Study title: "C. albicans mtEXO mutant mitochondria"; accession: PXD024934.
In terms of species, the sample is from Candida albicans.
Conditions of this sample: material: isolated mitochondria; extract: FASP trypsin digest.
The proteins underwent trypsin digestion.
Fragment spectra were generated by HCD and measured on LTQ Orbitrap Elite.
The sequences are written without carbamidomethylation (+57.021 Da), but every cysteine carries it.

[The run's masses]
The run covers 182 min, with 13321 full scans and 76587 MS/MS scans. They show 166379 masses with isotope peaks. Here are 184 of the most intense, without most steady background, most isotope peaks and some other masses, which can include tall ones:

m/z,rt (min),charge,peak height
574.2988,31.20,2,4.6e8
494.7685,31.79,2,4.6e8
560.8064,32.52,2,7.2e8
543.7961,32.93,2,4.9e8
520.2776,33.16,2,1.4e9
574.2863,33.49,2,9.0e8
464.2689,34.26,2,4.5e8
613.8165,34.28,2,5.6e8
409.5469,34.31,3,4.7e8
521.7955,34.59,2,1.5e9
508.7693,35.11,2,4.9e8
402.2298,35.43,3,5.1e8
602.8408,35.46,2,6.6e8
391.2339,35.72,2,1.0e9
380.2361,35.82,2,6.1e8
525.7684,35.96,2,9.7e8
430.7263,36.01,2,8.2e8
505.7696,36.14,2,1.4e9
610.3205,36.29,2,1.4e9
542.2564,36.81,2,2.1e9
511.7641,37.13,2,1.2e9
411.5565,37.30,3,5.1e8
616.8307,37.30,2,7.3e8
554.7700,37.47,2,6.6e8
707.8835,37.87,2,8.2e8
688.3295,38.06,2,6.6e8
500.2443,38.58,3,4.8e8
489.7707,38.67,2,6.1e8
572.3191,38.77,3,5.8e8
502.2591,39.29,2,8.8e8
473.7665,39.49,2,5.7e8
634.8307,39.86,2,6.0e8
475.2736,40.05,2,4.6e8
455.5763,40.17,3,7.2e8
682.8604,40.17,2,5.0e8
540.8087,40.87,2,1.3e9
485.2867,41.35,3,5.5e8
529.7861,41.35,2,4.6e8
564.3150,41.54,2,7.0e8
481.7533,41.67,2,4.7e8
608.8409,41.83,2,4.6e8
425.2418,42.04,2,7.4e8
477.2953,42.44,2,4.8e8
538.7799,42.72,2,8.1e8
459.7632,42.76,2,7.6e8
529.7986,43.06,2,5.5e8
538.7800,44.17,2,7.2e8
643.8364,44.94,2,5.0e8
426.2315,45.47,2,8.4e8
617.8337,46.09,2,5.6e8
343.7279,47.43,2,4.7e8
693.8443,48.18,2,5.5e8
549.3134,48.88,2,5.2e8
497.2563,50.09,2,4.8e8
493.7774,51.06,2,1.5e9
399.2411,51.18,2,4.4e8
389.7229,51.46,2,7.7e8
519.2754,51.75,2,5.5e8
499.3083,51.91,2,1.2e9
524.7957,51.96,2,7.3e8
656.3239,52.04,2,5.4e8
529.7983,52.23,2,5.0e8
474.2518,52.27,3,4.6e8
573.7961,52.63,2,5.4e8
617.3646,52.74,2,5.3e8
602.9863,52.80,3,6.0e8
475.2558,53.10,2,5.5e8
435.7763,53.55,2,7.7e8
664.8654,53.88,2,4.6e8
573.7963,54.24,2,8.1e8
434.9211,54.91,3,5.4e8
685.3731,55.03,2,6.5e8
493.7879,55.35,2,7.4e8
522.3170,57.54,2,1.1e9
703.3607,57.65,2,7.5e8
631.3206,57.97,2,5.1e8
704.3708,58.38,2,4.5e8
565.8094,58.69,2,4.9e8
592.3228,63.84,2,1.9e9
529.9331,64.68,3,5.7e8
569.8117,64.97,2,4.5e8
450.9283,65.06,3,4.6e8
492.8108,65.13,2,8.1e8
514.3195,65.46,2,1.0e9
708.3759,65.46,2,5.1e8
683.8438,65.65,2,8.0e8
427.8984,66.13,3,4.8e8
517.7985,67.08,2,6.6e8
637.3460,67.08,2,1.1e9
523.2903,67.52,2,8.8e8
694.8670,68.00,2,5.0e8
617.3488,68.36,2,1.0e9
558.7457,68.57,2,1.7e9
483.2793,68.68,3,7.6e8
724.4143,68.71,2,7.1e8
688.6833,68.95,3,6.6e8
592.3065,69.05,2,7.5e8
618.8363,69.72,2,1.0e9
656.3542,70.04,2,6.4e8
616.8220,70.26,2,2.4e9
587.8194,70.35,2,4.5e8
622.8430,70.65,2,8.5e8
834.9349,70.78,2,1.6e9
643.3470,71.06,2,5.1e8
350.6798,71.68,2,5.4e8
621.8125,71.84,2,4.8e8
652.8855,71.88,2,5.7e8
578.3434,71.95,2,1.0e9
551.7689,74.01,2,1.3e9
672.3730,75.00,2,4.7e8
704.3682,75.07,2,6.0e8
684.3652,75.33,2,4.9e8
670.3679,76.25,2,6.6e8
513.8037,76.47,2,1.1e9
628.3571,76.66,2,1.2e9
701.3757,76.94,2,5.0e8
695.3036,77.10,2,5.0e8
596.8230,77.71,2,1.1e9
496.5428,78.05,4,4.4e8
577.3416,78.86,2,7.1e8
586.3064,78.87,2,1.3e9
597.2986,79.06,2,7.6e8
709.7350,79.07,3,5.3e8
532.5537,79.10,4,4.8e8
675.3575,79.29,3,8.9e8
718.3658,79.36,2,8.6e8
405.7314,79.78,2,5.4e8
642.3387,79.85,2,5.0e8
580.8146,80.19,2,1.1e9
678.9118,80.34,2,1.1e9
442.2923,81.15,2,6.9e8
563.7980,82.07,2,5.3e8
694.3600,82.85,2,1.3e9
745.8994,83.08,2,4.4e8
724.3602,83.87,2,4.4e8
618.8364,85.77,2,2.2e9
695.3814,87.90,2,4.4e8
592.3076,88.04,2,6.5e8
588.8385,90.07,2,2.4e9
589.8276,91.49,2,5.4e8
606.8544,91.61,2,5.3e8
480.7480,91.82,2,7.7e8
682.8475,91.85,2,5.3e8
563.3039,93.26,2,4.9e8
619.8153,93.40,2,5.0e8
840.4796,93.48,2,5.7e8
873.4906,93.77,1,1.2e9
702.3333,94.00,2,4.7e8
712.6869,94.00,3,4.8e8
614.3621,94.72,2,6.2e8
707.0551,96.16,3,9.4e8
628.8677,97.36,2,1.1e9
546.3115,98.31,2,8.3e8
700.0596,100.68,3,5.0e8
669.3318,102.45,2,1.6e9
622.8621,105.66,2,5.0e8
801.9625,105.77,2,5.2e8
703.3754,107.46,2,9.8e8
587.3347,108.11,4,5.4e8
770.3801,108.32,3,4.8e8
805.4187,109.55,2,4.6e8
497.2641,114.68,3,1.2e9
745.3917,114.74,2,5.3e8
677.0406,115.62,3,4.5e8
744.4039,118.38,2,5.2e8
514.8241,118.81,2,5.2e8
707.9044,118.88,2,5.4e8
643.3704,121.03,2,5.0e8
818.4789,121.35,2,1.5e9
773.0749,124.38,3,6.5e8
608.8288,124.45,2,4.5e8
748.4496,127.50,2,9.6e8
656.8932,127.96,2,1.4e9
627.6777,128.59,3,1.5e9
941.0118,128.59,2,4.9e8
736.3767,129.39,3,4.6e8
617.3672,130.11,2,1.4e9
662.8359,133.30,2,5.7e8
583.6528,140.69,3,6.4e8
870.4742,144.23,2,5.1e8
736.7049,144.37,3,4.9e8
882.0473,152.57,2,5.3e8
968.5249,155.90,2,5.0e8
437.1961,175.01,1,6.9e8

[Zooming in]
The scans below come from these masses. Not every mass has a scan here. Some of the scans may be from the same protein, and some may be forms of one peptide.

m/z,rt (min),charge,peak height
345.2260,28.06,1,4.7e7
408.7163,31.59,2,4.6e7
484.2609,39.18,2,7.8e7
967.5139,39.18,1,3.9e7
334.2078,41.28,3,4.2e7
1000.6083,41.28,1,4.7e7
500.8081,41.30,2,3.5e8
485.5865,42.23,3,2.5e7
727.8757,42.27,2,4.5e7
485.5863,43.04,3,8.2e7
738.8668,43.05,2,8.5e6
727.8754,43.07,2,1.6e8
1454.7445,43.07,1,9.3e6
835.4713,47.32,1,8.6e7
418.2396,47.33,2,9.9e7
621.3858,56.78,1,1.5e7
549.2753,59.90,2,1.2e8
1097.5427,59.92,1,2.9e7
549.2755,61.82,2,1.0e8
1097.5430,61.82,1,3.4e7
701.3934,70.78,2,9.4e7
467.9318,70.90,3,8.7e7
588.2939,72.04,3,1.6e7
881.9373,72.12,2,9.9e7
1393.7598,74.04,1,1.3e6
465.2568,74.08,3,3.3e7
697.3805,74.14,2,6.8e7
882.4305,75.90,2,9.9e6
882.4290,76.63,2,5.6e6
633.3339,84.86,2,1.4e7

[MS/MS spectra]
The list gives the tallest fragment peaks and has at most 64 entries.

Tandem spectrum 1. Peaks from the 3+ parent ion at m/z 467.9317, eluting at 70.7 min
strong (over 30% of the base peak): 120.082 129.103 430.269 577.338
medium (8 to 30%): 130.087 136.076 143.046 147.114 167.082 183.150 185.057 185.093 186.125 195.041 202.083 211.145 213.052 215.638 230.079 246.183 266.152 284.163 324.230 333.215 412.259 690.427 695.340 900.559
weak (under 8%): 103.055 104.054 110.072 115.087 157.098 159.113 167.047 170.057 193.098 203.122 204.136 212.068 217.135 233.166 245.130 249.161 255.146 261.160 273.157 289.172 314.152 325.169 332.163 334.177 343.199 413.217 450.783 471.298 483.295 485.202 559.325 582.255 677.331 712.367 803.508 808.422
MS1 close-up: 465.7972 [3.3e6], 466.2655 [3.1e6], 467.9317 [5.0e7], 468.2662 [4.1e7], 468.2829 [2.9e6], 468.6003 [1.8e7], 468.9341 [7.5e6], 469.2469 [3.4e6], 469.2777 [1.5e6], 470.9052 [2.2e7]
Fragment ions:
mz,ion
147.114,y_1+
246.183,y_2+
333.215,y_3+
430.269,y_4+
215.638,y_4++
577.338,y_5+
289.172,y_5++
690.427,y_6+
803.508,y_7+
900.559,y_8+
450.783,y_8++
230.079,b_2+
712.367,b_7+
129.103,y_1-H2O+
130.087,y_1-NH3+
412.259,y_4-H2O+
559.325,y_5-H2O+
212.068,b_2-H2O+
213.052,b_2-NH3+
485.202,b_5-NH3+
582.255,b_6-NH3+
695.340,b_7-NH3+
808.422,b_8-NH3+
202.083,a_2+
157.098,internal PS-CO
167.082,internal PS-H2O
183.150,internal PI-CO
185.093,internal PS
186.125,internal GK
211.145,internal PI
217.135,internal FP-CO
233.166,internal IF-CO
245.130,internal FP
255.146,internal SGK-H2O
261.160,internal IF
266.152,internal PSV-H2O
273.157,internal SGK
284.163,internal PSV
314.152,internal FPS-H2O
324.230,internal PII
332.163,internal FPS
471.298,internal PIIF
120.082,imm(F)
Interpretation: DNSGKPIIFPSVK
Conf.: 99%
Could also be: none found
Protein: Aspartate transaminase (AAT1, A0A1D8PHC9)

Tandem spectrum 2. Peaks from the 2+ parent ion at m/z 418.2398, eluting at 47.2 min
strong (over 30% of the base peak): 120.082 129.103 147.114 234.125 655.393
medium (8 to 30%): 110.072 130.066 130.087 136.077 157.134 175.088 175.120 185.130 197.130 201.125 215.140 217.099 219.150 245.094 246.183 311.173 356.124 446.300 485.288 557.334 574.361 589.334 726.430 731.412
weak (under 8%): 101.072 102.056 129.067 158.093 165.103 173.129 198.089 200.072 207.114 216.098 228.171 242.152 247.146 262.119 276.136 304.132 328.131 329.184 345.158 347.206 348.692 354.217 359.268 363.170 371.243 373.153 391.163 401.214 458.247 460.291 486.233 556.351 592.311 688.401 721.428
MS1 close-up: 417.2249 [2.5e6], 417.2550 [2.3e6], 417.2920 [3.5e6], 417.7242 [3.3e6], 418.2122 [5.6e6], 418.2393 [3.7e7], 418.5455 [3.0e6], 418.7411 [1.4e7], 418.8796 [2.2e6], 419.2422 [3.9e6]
Fragment ions:
mz,ion
147.114,y_1+
246.183,y_2+
359.268,y_3+
446.300,y_4+
574.361,y_5+
721.428,y_6+
262.119,b_2+
129.103,y_1-H2O+
130.087,y_1-NH3+
228.171,y_2-H2O+
215.140,y_4-NH3++
556.351,y_5-H2O+
557.334,y_5-NH3+
245.094,b_2-NH3+
373.153,b_3-NH3+
234.125,a_2+
173.129,internal SI-CO
198.089,internal QS-H2O
201.125,internal SI
216.098,internal QS
276.136,internal FQ
311.173,internal QSI-H2O
329.184,internal QSI
345.158,internal FQS-H2O
363.170,internal FQS
101.072,imm(Q)
120.082,imm(F)
Interpretation: NFQSIVK
Conf.: 99%
Could also be: none found
Protein: Aspartate transaminase (AAT1, A0A1D8PHC9)
Probably mixed in: FVELATR (2+, m/z 418.24): y_1+ 175.120, b_2+ 247.146, y_3+ 347.206, y_4+ 460.291, y_5+ 589.334, y_6+ 688.401

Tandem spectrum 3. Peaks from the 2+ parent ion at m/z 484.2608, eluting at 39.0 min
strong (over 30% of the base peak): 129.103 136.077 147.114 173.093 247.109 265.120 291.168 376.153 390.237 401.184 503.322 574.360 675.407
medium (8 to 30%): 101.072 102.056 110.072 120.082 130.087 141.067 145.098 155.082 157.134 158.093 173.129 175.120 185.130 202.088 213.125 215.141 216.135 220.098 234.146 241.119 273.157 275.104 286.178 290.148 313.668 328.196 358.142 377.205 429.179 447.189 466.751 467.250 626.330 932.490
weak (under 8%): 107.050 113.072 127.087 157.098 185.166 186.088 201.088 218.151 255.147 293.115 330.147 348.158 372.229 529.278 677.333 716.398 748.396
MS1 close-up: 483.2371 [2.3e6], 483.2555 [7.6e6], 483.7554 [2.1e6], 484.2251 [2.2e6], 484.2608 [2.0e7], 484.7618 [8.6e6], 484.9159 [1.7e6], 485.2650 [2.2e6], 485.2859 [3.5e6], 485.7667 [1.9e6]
Fragment ions:
mz,ion
147.114,y_1+
234.146,y_2+
291.168,y_3+
390.237,y_4+
503.322,y_5+
574.360,y_6+
675.407,y_7+
293.115,b_2+
129.103,y_1-H2O+
130.087,y_1-NH3+
216.135,y_2-H2O+
273.157,y_3-H2O+
372.229,y_4-H2O+
275.104,b_2-H2O+
376.153,b_3-H2O+
447.189,b_4-H2O+
102.056,a_1+
265.120,a_2+
145.098,internal TA-CO
155.082,internal TA-H2O
157.098,internal VG
157.134,internal AI-CO
173.093,internal TA
185.130,internal AI
286.178,internal TAI
136.077,imm(Y)
Interpretation: EYTAIVGSK
Conf.: 99%
Could also be: none found
Protein: Aspartate transaminase (AAT1, A0A1D8PHC9)

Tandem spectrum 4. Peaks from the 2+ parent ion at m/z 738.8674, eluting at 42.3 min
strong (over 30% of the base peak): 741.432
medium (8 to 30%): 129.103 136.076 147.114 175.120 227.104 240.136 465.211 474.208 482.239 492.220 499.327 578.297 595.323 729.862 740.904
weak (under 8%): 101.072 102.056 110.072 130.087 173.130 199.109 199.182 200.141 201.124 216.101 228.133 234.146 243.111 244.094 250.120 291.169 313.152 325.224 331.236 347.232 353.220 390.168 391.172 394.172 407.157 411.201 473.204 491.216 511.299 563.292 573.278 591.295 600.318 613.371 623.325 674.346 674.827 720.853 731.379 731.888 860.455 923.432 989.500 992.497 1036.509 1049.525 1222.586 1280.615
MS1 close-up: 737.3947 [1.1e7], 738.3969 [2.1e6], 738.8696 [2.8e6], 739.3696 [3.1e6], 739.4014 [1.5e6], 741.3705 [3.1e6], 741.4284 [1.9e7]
Fragment ions:
mz,ion
147.114,y_1+
234.146,y_2+
291.169,y_3+
989.500,y_9+
674.346,y_12++
129.103,y_1-H2O+
130.087,y_1-NH3+
102.056,a_1+
729.862,precursor-H2O++
136.076,imm(Y)
Interpretation: ETEKEYTAIVGSK with a sodium ion in place of a proton (+21.982 Da) (unlocalised)
Conf.: 40%
Could also be: none found
Protein: Aspartate transaminase (AAT1, A0A1D8PHC9), if the peptide is right

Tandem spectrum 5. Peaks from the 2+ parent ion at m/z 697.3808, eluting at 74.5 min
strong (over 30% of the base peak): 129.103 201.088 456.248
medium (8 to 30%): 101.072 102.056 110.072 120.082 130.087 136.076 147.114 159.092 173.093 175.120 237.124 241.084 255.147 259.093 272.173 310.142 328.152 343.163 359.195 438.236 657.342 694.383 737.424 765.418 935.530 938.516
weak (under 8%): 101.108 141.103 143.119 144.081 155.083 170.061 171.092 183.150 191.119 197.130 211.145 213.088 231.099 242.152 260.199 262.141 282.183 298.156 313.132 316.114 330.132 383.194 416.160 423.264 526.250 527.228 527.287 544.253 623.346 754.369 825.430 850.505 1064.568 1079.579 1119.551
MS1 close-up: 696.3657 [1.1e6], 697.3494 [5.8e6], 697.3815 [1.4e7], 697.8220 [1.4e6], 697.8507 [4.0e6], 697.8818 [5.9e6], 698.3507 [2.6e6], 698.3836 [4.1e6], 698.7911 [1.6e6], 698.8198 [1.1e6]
Fragment ions:
mz,ion
147.114,y_1+
262.141,y_2+
359.195,y_3+
456.248,y_4+
527.287,y_5+
737.424,y_7+
850.505,y_8+
1079.579,y_10+
544.253,b_4+
657.342,b_5+
938.516,b_8+
129.103,y_1-H2O+
130.087,y_1-NH3+
438.236,y_4-H2O+
623.346,y_6-NH3+
298.156,b_2-NH3+
527.228,b_4-NH3+
101.108,a_1+
282.183,internal PLA
310.142,internal PPD
343.163,internal NDI
416.160,internal WND
159.092,imm(W)
Interpretation: KWNDIPLAPPDK
Conf.: 99%
Could also be: none found
Protein: Aspartate transaminase (AAT1, A0A1D8PHC9)

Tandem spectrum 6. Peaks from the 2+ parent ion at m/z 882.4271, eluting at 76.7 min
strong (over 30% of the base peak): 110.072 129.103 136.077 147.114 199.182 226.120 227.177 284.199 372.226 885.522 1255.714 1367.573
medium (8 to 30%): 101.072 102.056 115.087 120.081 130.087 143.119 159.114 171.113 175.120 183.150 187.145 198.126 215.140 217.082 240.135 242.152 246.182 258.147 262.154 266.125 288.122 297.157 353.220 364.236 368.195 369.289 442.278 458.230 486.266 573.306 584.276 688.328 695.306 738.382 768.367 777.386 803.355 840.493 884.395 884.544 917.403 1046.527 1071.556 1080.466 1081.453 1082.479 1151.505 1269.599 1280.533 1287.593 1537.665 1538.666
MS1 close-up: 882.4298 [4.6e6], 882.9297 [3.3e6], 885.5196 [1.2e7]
Fragment ions:
mz,ion
147.114,y_1+
372.226,y_3+
486.266,y_4+
573.306,y_5+
688.328,y_6+
803.355,y_7+
917.403,y_8+
1080.466,y_9+
1151.505,y_10+
1280.533,y_11+
1367.573,y_12+
1537.665,y_14+
227.177,b_2+
284.199,b_3+
129.103,y_1-H2O+
130.087,y_1-NH3+
258.147,y_2-NH3+
199.182,a_2+
143.119,internal LG-CO
171.113,internal LG
198.126,internal PQ-CO
217.082,internal SE
226.120,internal PQ
288.122,internal SEA
101.072,imm(Q)
102.056,imm(E)
136.077,imm(Y)
1538.666,y_14+ isotope
Interpretation: ILGISEAYNN(deam)DSNPQK
Conf.: 95%
Could also be: none found
Protein: Aspartate transaminase (AAT1, A0A1D8PHC9)

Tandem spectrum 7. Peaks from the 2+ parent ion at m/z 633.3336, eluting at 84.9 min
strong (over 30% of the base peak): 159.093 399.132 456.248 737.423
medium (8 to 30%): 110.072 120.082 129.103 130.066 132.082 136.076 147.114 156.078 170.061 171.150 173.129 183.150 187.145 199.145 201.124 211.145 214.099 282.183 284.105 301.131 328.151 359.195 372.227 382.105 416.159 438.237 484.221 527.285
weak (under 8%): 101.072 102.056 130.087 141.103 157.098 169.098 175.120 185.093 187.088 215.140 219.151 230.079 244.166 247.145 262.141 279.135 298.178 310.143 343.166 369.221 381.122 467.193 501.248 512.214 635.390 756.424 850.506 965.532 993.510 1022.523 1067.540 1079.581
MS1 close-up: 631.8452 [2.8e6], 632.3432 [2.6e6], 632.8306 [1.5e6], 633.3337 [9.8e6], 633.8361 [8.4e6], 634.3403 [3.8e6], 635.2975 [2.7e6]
Relative to scan 5, this peptide measures about 128.09 Da lighter. The peaks in common include that scan's y_1+, y_2+, y_3+, y_4+, y_5+, y_7+, y_8+ and y_10+. Shifted by that mass: that scan's b_4+ to 416.159 (b_3+ here).
Fragment ions:
mz,ion
147.114,y_1+
262.141,y_2+
359.195,y_3+
456.248,y_4+
527.285,y_5+
737.423,y_7+
850.506,y_8+
965.532,y_9+
1079.581,y_10+
301.131,b_2+
416.159,b_3+
129.103,y_1-H2O+
130.087,y_1-NH3+
438.237,y_4-H2O+
284.105,b_2-NH3+
399.132,b_3-NH3+
512.214,b_4-NH3+
141.103,internal AP-CO
169.098,internal AP
183.150,internal IP-CO
211.145,internal IP
230.079,internal ND
282.183,internal PLA
310.143,internal PPD
343.166,internal NDI
159.093,imm(W)
Interpretation: WNDIPLAPPDK
Conf.: 99%
Could also be: none found
Protein: Aspartate transaminase (AAT1, A0A1D8PHC9)

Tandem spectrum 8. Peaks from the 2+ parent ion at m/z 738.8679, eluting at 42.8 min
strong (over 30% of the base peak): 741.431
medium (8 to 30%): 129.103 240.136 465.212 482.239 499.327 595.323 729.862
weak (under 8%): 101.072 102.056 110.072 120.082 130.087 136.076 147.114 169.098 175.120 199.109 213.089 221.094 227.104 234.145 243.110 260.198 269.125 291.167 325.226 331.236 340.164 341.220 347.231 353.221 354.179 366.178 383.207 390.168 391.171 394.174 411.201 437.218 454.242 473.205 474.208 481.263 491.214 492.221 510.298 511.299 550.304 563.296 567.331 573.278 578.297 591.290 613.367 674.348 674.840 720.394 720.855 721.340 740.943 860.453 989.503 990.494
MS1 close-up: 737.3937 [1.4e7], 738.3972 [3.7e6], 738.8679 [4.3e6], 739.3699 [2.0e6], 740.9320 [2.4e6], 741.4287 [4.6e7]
Fragment ions:
mz,ion
147.114,y_1+
234.145,y_2+
291.167,y_3+
989.503,y_9+
674.348,y_12++
129.103,y_1-H2O+
130.087,y_1-NH3+
550.304,y_10-H2O++
213.089,b_2-H2O+
102.056,a_1+
729.862,precursor-H2O++
136.076,imm(Y)
Interpretation: ETEKEYTAIVGSK and a sodium ion in place of a proton (+21.982 Da), position not fixed by the fragments
Conf.: 40%
Could also be: none found
Protein: Aspartate transaminase (AAT1, A0A1D8PHC9), if the peptide is right

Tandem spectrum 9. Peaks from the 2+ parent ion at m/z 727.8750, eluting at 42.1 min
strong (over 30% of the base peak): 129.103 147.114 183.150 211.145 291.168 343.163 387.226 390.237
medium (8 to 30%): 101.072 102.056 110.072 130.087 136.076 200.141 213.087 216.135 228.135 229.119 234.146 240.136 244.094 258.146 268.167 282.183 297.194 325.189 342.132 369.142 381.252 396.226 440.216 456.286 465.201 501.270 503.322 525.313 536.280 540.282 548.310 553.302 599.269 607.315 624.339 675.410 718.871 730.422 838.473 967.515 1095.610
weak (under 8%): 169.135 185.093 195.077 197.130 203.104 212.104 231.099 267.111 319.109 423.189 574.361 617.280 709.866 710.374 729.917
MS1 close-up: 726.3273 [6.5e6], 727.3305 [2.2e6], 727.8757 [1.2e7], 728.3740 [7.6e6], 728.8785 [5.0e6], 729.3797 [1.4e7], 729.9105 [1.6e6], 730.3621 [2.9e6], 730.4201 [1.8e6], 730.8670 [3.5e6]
Relative to scan 3, this peptide measures about 487.23 Da heavier. The peaks in common include scan 3's y_1+, y_2+, y_3+, y_4+, y_5+, y_6+ and y_7+.
Fragment ions:
mz,ion
147.114,y_1+
234.146,y_2+
291.168,y_3+
390.237,y_4+
503.322,y_5+
574.361,y_6+
675.410,y_7+
838.473,y_8+
967.515,y_9+
1095.610,y_10+
548.310,y_10++
231.099,b_2+
617.280,b_5+
129.103,y_1-H2O+
130.087,y_1-NH3+
216.135,y_2-H2O+
213.087,b_2-H2O+
342.132,b_3-H2O+
599.269,b_5-H2O+
102.056,a_1+
203.104,a_2+
718.871,precursor-H2O++
465.201,internal EYTA
136.076,imm(Y)
Interpretation: ETEKEYTAIVGSK
Conf.: 99%
Could also be: none found
Protein: Aspartate transaminase (AAT1, A0A1D8PHC9)

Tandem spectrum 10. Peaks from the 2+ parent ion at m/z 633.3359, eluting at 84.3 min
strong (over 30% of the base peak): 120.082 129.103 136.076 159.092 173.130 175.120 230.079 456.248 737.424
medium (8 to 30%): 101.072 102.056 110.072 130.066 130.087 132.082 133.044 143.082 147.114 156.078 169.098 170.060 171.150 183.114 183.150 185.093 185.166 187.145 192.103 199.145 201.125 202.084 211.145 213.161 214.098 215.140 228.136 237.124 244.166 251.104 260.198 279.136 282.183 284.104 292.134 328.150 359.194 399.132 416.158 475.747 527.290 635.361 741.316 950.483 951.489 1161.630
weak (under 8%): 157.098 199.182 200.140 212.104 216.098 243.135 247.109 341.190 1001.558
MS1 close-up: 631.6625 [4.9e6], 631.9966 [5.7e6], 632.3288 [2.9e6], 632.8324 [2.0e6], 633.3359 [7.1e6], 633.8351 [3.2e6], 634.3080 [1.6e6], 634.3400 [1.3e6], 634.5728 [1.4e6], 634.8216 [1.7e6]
Same precursor as scan 7. Recurring here: that scan's b_3+, y_1+, y_3+, y_4+, y_5+ and y_7+.
Fragment ions:
mz,ion
147.114,y_1+
359.194,y_3+
456.248,y_4+
527.290,y_5+
737.424,y_7+
416.158,b_3+
129.103,y_1-H2O+
130.087,y_1-NH3+
284.104,b_2-NH3+
399.132,b_3-NH3+
282.183,internal PLA
159.092,imm(W)
Interpretation: WNDIPLAPPDK
Conf.: 99%
Could also be: none found
Protein: Aspartate transaminase (AAT1, A0A1D8PHC9)

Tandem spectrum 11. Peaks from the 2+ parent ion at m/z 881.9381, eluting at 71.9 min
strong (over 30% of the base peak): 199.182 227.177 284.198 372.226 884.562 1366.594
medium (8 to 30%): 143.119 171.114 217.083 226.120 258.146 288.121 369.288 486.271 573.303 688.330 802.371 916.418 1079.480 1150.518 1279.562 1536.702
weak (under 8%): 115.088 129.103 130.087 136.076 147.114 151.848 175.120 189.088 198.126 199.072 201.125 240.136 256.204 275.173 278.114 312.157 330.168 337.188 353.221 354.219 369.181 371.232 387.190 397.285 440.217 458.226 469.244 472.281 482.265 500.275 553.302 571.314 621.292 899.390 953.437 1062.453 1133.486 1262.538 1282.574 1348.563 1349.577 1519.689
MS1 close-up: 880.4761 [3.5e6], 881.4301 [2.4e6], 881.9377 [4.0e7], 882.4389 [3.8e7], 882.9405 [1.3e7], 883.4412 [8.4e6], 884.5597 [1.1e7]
Compared with scan 6, the neutral mass is about 0.98 Da lighter. Recurring here: that scan's b_2+, b_3+, y_1+, y_3+, y_4+, y_5+ and y_6+. Moved by the same mass: scan 6's y_7+ to 802.371, y_8+ to 916.418, y_9+ to 1079.480, y_10+ to 1150.518, y_11+ to 1279.562.
Fragment ions:
mz,ion
147.114,y_1+
275.173,y_2+
372.226,y_3+
486.271,y_4+
573.303,y_5+
688.330,y_6+
802.371,y_7+
916.418,y_8+
1079.480,y_9+
1150.518,y_10+
1279.562,y_11+
1366.594,y_12+
1536.702,y_14+
227.177,b_2+
284.198,b_3+
397.285,b_4+
129.103,y_1-H2O+
130.087,y_1-NH3+
258.146,y_2-NH3+
354.219,y_3-H2O+
469.244,y_4-NH3+
899.390,y_8-NH3+
1062.453,y_9-NH3+
1133.486,y_10-NH3+
1262.538,y_11-NH3+
1349.577,y_12-NH3+
199.182,a_2+
256.204,a_3+
369.288,a_4+
143.119,internal LG-CO
171.114,internal LG
189.088,internal SE-CO
198.126,internal PQ-CO
199.072,internal SE-H2O
201.125,internal IS
217.083,internal SE
226.120,internal PQ
278.114,internal YN
288.121,internal SEA
312.157,internal ISE-H2O
330.168,internal ISE
371.232,internal LGIS
387.190,internal GISE
136.076,imm(Y)
Interpretation: ILGISEAYNNDSNPQK
Conf.: 99%
Could also be: none found
Protein: Aspartate transaminase (AAT1, A0A1D8PHC9)

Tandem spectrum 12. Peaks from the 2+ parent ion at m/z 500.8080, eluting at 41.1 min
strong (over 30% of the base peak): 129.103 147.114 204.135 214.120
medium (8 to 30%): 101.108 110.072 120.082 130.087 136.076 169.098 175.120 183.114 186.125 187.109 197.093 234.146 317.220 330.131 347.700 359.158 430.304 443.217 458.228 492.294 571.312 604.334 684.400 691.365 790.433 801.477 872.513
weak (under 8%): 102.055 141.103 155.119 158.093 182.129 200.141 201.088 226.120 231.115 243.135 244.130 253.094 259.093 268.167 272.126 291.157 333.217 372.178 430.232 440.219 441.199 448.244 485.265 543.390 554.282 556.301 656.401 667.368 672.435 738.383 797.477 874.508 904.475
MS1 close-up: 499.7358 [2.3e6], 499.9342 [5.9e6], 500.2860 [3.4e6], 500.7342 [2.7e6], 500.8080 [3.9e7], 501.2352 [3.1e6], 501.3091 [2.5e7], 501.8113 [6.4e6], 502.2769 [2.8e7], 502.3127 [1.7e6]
Fragment ions:
mz,ion
147.114,y_1+
204.135,y_2+
317.220,y_3+
430.304,y_4+
543.390,y_5+
672.435,y_6+
801.477,y_7+
872.513,y_8+
200.141,b_2+
458.228,b_4+
571.312,b_5+
684.400,b_6+
797.477,b_7+
129.103,y_1-H2O+
130.087,y_1-NH3+
186.125,y_2-H2O+
187.109,y_2-NH3+
182.129,b_2-H2O+
183.114,b_2-NH3+
440.219,b_4-H2O+
441.199,b_4-NH3+
554.282,b_5-NH3+
667.368,b_6-NH3+
101.108,a_1+
430.232,a_4+
656.401,a_6+
492.294,precursor-NH3++
330.131,internal AEE
372.178,internal EEI
443.217,internal AEEI
485.265,internal EEIL
102.055,imm(E)
Interpretation: KAEEILLGK
Conf.: 99%
Could also be: none found
Protein: Aspartate transaminase (AAT1, A0A1D8PHC9)

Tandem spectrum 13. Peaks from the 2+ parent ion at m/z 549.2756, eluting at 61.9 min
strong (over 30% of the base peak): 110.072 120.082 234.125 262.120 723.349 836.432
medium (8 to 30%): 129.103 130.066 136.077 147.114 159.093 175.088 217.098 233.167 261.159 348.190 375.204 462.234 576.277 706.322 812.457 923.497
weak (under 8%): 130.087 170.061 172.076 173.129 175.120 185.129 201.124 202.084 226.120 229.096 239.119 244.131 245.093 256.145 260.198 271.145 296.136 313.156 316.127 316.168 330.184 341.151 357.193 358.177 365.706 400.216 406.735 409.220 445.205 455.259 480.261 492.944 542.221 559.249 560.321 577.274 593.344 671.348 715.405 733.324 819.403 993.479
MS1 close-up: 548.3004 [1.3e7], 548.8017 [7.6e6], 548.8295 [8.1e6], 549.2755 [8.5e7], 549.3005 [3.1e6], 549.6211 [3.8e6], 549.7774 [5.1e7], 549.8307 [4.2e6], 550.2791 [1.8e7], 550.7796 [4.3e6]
Fragment ions:
mz,ion
147.114,y_1+
261.159,y_2+
348.190,y_3+
462.234,y_4+
576.277,y_5+
723.349,y_6+
836.432,y_7+
262.120,b_2+
375.204,b_3+
129.103,y_1-H2O+
130.087,y_1-NH3+
244.131,y_2-NH3+
445.205,y_4-NH3+
559.249,y_5-NH3+
706.322,y_6-NH3+
819.403,y_7-NH3+
245.093,b_2-NH3+
357.193,b_3-H2O+
358.177,b_3-NH3+
234.125,a_2+
202.084,internal NS
229.096,internal NN
316.127,internal NNS
120.082,imm(F)
Interpretation: NFIFNNSNK
Conf.: 99%
Could also be: none found
Protein: Aspartate transaminase (AAT1, A0A1D8PHC9)

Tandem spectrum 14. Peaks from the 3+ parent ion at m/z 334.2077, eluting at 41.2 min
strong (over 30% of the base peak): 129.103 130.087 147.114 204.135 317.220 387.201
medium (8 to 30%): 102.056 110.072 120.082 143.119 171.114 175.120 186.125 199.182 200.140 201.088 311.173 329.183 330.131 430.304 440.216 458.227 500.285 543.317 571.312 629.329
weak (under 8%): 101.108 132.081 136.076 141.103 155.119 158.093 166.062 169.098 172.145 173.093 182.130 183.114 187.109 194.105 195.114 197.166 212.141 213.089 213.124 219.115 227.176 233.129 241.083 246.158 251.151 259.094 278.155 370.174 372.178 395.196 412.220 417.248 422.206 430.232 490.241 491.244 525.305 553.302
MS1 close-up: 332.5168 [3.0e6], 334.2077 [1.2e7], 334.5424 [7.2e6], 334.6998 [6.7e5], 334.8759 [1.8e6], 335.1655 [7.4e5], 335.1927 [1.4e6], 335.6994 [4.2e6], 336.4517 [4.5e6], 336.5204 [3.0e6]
The same neutral mass as scan 12, in a different charge state and at about the same time. The peaks in common include scan 12's b_2+, b_4+, b_5+, y_1+, y_2+, y_3+ and y_4+.
Fragment ions:
mz,ion
147.114,y_1+
204.135,y_2+
317.220,y_3+
430.304,y_4+
200.140,b_2+
329.183,b_3+
458.227,b_4+
571.312,b_5+
129.103,y_1-H2O+
130.087,y_1-NH3+
186.125,y_2-H2O+
187.109,y_2-NH3+
182.130,b_2-H2O+
183.114,b_2-NH3+
311.173,b_3-H2O+
440.216,b_4-H2O+
553.302,b_5-H2O+
101.108,a_1+
172.145,a_2+
430.232,a_4+
543.317,a_5+
143.119,internal LG-CO
171.114,internal LG
173.093,internal AE-CO
199.182,internal IL-CO
201.088,internal AE
227.176,internal IL
241.083,internal EE-H2O
259.094,internal EE
330.131,internal AEE
372.178,internal EEI
102.056,imm(E)
Interpretation: KAEEILLGK
Conf.: 99%
Could also be: none found
Protein: Aspartate transaminase (AAT1, A0A1D8PHC9)

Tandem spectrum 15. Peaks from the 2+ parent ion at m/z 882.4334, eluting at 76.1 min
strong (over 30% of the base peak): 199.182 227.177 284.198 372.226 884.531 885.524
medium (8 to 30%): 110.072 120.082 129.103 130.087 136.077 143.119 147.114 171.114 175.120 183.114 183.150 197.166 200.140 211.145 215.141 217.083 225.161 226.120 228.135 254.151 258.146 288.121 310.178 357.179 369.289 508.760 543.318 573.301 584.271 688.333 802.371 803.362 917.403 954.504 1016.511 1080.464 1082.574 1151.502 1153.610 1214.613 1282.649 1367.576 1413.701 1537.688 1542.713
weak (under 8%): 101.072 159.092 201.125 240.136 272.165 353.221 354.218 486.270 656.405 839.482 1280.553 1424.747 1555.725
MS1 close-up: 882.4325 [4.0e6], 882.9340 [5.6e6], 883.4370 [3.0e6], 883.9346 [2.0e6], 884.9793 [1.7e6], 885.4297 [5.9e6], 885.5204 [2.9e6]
The same precursor as scan 6. A modification may sit on another residue here, which would move the fragments between the two sites. Recurring here: scan 6's y_5+, y_6+, y_8+, y_9+, y_10+, y_11+, y_12+ and y_14+.
Fragment ions:
mz,ion
147.114,y_1+
372.226,y_3+
486.270,y_4+
573.301,y_5+
688.333,y_6+
802.371,y_7+
917.403,y_8+
1080.464,y_9+
1151.502,y_10+
1280.553,y_11+
1367.576,y_12+
1537.688,y_14+
227.177,b_2+
284.198,b_3+
129.103,y_1-H2O+
130.087,y_1-NH3+
258.146,y_2-NH3+
354.218,y_3-H2O+
199.182,a_2+
288.121,internal SEA
101.072,imm(Q)
136.077,imm(Y)
Interpretation: ILGISEAYN(deam)NDSNPQK
Conf.: 75%
Could also be: ILGISEAYNN(deam)DSNPQK, probability 25%
The doubt is over which residue is modified.
Protein: Aspartate transaminase (AAT1, A0A1D8PHC9)

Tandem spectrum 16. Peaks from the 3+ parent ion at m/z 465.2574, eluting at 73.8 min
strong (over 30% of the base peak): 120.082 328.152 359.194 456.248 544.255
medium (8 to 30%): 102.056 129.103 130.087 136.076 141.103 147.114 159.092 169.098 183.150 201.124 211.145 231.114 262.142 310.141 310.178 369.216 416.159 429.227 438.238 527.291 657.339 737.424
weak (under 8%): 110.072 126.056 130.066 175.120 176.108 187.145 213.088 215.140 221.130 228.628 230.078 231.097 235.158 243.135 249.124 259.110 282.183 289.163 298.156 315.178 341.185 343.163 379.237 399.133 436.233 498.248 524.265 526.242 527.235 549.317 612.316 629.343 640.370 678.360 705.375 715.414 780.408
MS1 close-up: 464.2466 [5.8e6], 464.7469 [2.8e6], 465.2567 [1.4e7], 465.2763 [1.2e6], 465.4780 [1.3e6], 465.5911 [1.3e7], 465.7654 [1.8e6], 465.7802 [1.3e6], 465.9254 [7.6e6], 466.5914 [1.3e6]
The same neutral mass as scan 5, in a different charge state. Shared peaks include scan 5's b_4+, b_5+, y_1+, y_2+, y_3+, y_4+, y_5+ and y_7+.
Fragment ions:
mz,ion
147.114,y_1+
262.142,y_2+
359.194,y_3+
456.248,y_4+
228.628,y_4++
527.291,y_5+
640.370,y_6+
737.424,y_7+
369.216,y_7++
429.227,b_3+
544.255,b_4+
657.339,b_5+
129.103,y_1-H2O+
130.087,y_1-NH3+
341.185,y_3-H2O+
438.238,y_4-H2O+
298.156,b_2-NH3+
526.242,b_4-H2O+
629.343,a_5+
141.103,internal AP-CO
169.098,internal AP
183.150,internal IP-CO
211.145,internal IP
213.088,internal PD
230.078,internal ND
282.183,internal PLA
310.141,internal PPD
343.163,internal NDI
379.237,internal PLAP
416.159,internal WND
159.092,imm(W)
Interpretation: KWNDIPLAPPDK
Conf.: 99%
Could also be: none found
Protein: Aspartate transaminase (AAT1, A0A1D8PHC9)

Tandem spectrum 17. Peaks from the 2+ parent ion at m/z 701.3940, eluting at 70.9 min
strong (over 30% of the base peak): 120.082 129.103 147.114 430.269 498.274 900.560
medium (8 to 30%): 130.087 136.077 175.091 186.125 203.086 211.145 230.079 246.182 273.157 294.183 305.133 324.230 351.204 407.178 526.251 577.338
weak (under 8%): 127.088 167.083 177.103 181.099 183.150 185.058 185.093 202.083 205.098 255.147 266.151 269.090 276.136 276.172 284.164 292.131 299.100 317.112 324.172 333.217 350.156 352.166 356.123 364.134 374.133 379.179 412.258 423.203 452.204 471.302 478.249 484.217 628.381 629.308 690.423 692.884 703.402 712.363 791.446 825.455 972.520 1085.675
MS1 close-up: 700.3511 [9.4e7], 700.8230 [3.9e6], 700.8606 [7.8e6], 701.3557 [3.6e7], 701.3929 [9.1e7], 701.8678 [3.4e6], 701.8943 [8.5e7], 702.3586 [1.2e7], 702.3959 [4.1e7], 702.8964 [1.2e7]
Same neutral mass as scan 1, at another charge and at about the same time. Shared peaks include that scan's b_7+, y_1+, y_2+, y_3+, y_4+, y_5+, y_6+ and y_8+.
Fragment ions:
mz,ion
147.114,y_1+
246.182,y_2+
333.217,y_3+
430.269,y_4+
577.338,y_5+
690.423,y_6+
900.560,y_8+
1085.675,y_10+
230.079,b_2+
317.112,b_3+
374.133,b_4+
712.363,b_7+
825.455,b_8+
972.520,b_9+
129.103,y_1-H2O+
130.087,y_1-NH3+
412.258,y_4-H2O+
299.100,b_3-H2O+
356.123,b_4-H2O+
484.217,b_5-H2O+
478.249,b_9-NH3++
202.083,a_2+
692.884,precursor-NH3++
167.083,internal PS-H2O
183.150,internal PI-CO
185.093,internal PS
186.125,internal GK
211.145,internal PI
255.147,internal SGK-H2O
266.151,internal PSV-H2O
273.157,internal SGK
284.164,internal PSV
324.230,internal PII
471.302,internal PIIF
120.082,imm(F)
Interpretation: DNSGKPIIFPSVK
Conf.: 99%
Could also be: none found
Protein: Aspartate transaminase (AAT1, A0A1D8PHC9)

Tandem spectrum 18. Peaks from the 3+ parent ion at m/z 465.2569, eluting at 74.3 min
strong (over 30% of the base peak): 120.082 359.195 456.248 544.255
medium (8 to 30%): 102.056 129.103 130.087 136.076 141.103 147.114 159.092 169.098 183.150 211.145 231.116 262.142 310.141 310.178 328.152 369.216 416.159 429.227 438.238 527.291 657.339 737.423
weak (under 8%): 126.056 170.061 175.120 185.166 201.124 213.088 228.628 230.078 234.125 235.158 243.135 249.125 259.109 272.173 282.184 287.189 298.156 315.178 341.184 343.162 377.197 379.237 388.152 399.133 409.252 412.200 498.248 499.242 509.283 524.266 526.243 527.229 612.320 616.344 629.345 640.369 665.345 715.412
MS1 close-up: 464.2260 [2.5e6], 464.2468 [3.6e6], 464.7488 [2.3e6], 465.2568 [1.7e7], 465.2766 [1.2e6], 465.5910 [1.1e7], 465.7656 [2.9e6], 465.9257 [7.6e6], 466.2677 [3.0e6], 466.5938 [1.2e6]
Same precursor as scan 16. Recurring here: scan 16's y_2+, y_3+, y_4+, y_4++, y_5+, y_6+, y_7+ and y_7++.
Fragment ions:
mz,ion
147.114,y_1+
262.142,y_2+
359.195,y_3+
456.248,y_4+
228.628,y_4++
527.291,y_5+
640.369,y_6+
737.423,y_7+
369.216,y_7++
429.227,b_3+
544.255,b_4+
657.339,b_5+
129.103,y_1-H2O+
130.087,y_1-NH3+
341.184,y_3-H2O+
438.238,y_4-H2O+
298.156,b_2-NH3+
412.200,b_3-NH3+
526.243,b_4-H2O+
527.229,b_4-NH3+
509.283,b_9-H2O++
287.189,a_2+
629.345,a_5+
141.103,internal AP-CO
169.098,internal AP
183.150,internal IP-CO
211.145,internal IP
213.088,internal PD
230.078,internal ND
282.184,internal PLA
310.141,internal PPD
343.162,internal NDI
379.237,internal PLAP
416.159,internal WND
159.092,imm(W)
Interpretation: KWNDIPLAPPDK
Conf.: 99%
Could also be: none found
Protein: Aspartate transaminase (AAT1, A0A1D8PHC9)

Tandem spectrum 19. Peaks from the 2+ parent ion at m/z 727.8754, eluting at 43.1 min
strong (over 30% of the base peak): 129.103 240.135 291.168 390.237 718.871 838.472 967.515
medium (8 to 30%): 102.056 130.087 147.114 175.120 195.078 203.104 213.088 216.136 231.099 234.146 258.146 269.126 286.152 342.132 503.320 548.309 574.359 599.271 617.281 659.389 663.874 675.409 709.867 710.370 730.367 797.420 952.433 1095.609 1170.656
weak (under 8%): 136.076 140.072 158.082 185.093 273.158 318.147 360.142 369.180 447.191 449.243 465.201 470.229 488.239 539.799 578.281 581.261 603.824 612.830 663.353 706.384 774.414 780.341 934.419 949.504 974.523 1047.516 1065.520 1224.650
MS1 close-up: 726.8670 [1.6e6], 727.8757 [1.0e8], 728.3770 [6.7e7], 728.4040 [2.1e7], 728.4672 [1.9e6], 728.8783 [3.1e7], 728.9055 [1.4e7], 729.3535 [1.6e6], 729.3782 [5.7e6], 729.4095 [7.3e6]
Same precursor as scan 9. Recurring here: that scan's y_4+, y_5+, y_6+, y_7+, y_8+, y_9+, y_10+ and y_10++.
Fragment ions:
mz,ion
147.114,y_1+
234.146,y_2+
291.168,y_3+
390.237,y_4+
503.320,y_5+
574.359,y_6+
675.409,y_7+
838.472,y_8+
967.515,y_9+
1095.609,y_10+
548.309,y_10++
1224.650,y_11+
612.830,y_11++
663.353,y_12++
231.099,b_2+
360.142,b_3+
488.239,b_4+
617.281,b_5+
780.341,b_6+
952.433,b_8+
1065.520,b_9+
129.103,y_1-H2O+
130.087,y_1-NH3+
216.136,y_2-H2O+
273.158,y_3-H2O+
949.504,y_9-H2O+
539.799,y_10-NH3++
603.824,y_11-H2O++
213.088,b_2-H2O+
342.132,b_3-H2O+
470.229,b_4-H2O+
599.271,b_5-H2O+
934.419,b_8-H2O+
102.056,a_1+
203.104,a_2+
718.871,precursor-H2O++
240.135,internal EK-H2O
258.146,internal EK
449.243,internal YTAI
465.201,internal EYTA
136.076,imm(Y)
Interpretation: ETEKEYTAIVGSK
Conf.: 99%
Could also be: none found
Protein: Aspartate transaminase (AAT1, A0A1D8PHC9)

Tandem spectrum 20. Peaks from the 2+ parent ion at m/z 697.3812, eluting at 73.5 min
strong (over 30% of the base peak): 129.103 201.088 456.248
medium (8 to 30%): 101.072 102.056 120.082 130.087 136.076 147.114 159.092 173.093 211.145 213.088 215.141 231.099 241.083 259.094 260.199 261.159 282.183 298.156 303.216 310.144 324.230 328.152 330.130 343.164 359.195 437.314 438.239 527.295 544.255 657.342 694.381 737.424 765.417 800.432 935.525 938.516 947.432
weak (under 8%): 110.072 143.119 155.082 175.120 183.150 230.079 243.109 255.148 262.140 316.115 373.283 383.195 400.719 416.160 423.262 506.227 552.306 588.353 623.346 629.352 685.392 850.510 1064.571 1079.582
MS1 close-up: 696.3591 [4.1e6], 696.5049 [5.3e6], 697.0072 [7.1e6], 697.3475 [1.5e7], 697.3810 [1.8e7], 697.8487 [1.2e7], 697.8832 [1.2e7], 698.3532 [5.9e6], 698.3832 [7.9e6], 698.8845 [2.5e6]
The same precursor as scan 5. The peaks in common include scan 5's b_8+, y_1+, y_2+, y_3+, y_4+, y_7+, y_8+ and y_10+.
Fragment ions:
mz,ion
147.114,y_1+
262.140,y_2+
359.195,y_3+
456.248,y_4+
737.424,y_7+
850.510,y_8+
1079.582,y_10+
544.255,b_4+
657.342,b_5+
938.516,b_8+
129.103,y_1-H2O+
130.087,y_1-NH3+
438.239,y_4-H2O+
623.346,y_6-NH3+
298.156,b_2-NH3+
282.183,internal PLA
310.144,internal PPD
324.230,internal IPL
343.164,internal NDI
416.160,internal WND
159.092,imm(W)
Interpretation: KWNDIPLAPPDK
Conf.: 99%
Could also be: none found
Protein: Aspartate transaminase (AAT1, A0A1D8PHC9)

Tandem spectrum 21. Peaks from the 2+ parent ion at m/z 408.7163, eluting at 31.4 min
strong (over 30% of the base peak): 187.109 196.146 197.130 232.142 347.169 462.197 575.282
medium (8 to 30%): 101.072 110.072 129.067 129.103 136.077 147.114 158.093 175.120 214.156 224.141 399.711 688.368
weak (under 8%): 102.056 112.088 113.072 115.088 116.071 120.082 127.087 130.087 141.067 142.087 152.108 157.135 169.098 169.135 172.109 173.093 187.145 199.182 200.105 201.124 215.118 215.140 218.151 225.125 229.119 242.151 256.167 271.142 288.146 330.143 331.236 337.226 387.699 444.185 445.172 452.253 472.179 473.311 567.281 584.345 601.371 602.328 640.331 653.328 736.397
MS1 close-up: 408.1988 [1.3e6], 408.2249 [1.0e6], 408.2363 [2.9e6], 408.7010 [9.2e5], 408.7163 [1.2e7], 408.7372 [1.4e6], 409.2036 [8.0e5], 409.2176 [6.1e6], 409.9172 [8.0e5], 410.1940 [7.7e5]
Fragment ions:
mz,ion
175.120,y_1+
232.142,y_2+
347.169,y_3+
462.197,y_4+
575.282,y_5+
288.146,y_5++
688.368,y_6+
242.151,b_2+
158.093,y_1-NH3+
215.118,y_2-NH3+
330.143,y_3-NH3+
444.185,y_4-H2O+
445.172,y_4-NH3+
224.141,b_2-H2O+
225.125,b_2-NH3+
337.226,b_3-H2O+
452.253,b_4-H2O+
567.281,b_5-H2O+
101.072,a_1+
214.156,a_2+
399.711,precursor-H2O++
201.124,internal ID-CO
229.119,internal ID
112.088,imm(R-NH3)
Interpretation: QLIDDGR
Conf.: 50%
Could also be: QILDDGR, probability 50%
Mass alone cannot separate the I and L versions.
Protein: Aspartate transaminase (AAT1, A0A1D8PHC9)

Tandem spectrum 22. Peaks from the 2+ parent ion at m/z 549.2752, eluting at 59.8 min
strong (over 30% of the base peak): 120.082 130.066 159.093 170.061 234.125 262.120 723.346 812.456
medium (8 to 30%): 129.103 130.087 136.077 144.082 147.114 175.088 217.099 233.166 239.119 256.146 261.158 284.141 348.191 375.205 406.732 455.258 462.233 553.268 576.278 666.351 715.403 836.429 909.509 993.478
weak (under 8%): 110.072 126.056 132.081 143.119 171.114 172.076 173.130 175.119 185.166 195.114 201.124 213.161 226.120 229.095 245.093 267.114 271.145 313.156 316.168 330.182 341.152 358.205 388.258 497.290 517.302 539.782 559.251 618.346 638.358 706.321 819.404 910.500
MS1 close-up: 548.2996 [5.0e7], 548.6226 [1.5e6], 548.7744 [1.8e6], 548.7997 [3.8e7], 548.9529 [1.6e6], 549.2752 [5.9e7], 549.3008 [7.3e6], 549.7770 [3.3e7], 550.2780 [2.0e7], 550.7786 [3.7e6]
The same precursor as scan 13, but 2 min earlier. Shared peaks include that scan's b_3+, y_1+, y_2+, y_3+, y_4+, y_5+, y_6+ and y_7+.
Fragment ions:
mz,ion
147.114,y_1+
261.158,y_2+
348.191,y_3+
462.233,y_4+
576.278,y_5+
723.346,y_6+
836.429,y_7+
262.120,b_2+
375.205,b_3+
129.103,y_1-H2O+
130.087,y_1-NH3+
330.182,y_3-H2O+
559.251,y_5-NH3+
706.321,y_6-NH3+
819.404,y_7-NH3+
245.093,b_2-NH3+
234.125,a_2+
229.095,internal NN
120.082,imm(F)
Interpretation: NFIFNNSNK
Conf.: 99%
Could also be: none found
Protein: Aspartate transaminase (AAT1, A0A1D8PHC9)
Probably mixed in: WPPPTEGAIK (2+, m/z 548.30): b_2+ 284.141, y_4+ 388.258, y_5+ 517.302, y_6+ 618.346, y_7+ 715.403, y_8+ 812.456, y_9+ 909.509

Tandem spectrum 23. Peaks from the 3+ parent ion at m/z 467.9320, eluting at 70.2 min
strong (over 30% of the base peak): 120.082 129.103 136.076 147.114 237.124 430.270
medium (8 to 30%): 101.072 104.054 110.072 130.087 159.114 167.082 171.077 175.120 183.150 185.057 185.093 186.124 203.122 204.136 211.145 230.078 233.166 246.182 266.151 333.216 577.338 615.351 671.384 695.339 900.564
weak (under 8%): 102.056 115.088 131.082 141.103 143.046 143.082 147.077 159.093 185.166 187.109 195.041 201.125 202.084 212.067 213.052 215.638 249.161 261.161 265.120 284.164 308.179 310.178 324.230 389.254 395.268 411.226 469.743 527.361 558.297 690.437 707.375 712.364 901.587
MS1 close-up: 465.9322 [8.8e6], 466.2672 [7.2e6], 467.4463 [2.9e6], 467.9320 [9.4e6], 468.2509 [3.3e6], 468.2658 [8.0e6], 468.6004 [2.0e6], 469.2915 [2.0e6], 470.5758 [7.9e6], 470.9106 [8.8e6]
The same neutral mass as scan 17, at another charge. Shared peaks include that scan's b_2+, b_7+, y_1+, y_2+, y_3+, y_4+, y_5+ and y_8+.
Fragment ions:
mz,ion
147.114,y_1+
246.182,y_2+
333.216,y_3+
430.270,y_4+
215.638,y_4++
577.338,y_5+
900.564,y_8+
230.078,b_2+
712.364,b_7+
129.103,y_1-H2O+
130.087,y_1-NH3+
212.067,b_2-H2O+
213.052,b_2-NH3+
695.339,b_7-NH3+
202.084,a_2+
266.151,internal PSV-H2O
284.164,internal PSV
324.230,internal PII
120.082,imm(F)
Interpretation: DNSGKPIIFPSVK
Conf.: 99%
Could also be: none found
Protein: Aspartate transaminase (AAT1, A0A1D8PHC9)

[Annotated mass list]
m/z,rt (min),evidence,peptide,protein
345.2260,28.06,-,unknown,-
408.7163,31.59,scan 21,QLIDDGR (I or L uncertain),AAT1
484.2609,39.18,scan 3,EYTAIVGSK,AAT1
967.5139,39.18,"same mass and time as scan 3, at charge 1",EYTAIVGSK,AAT1
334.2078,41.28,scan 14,KAEEILLGK,AAT1
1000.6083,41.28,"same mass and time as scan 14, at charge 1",KAEEILLGK,AAT1
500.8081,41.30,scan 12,KAEEILLGK,AAT1
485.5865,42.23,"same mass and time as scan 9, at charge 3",ETEKEYTAIVGSK,AAT1
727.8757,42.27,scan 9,ETEKEYTAIVGSK,AAT1
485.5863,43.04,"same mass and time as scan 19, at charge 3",ETEKEYTAIVGSK,AAT1
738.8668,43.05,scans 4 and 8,"ETEKEYTAIVGSK, carrying a sodium ion in place of a proton (+21.982 Da) at an undetermined site (only a guess)","AAT1, if the peptide is right"
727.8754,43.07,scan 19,ETEKEYTAIVGSK,AAT1
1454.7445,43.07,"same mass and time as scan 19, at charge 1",ETEKEYTAIVGSK,AAT1
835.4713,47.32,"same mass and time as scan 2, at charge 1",NFQSIVK,AAT1
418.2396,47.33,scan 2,NFQSIVK,AAT1
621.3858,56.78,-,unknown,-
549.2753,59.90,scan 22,NFIFNNSNK,AAT1
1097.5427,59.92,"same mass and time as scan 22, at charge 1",NFIFNNSNK,AAT1
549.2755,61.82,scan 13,NFIFNNSNK,AAT1
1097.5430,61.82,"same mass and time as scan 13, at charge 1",NFIFNNSNK,AAT1
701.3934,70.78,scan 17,DNSGKPIIFPSVK,AAT1
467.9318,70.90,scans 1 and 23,DNSGKPIIFPSVK,AAT1
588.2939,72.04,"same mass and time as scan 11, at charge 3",ILGISEAYNNDSNPQK,AAT1
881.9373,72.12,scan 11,ILGISEAYNNDSNPQK,AAT1
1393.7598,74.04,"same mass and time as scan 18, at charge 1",KWNDIPLAPPDK,AAT1
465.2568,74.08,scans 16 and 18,KWNDIPLAPPDK,AAT1
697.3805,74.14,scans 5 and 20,KWNDIPLAPPDK,AAT1
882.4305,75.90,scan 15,ILGISEAYN(deam)NDSNPQK (site uncertain),AAT1
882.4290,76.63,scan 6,ILGISEAYNN(deam)DSNPQK,AAT1
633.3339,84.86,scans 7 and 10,WNDIPLAPPDK,AAT1

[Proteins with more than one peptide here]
- Scans 1, 2, 3, 5, 6, 7, 9, 10, 11, 12, 13, 14, 15, 16, 17, 18, 19, 20, 21, 22 and 23: 10 peptides of Aspartate transaminase (AAT1, A0A1D8PHC9). These scans cover residues 29-56, 66-116 and 122-128 of its 437 residues. Scans 4 and 8 may belong here too.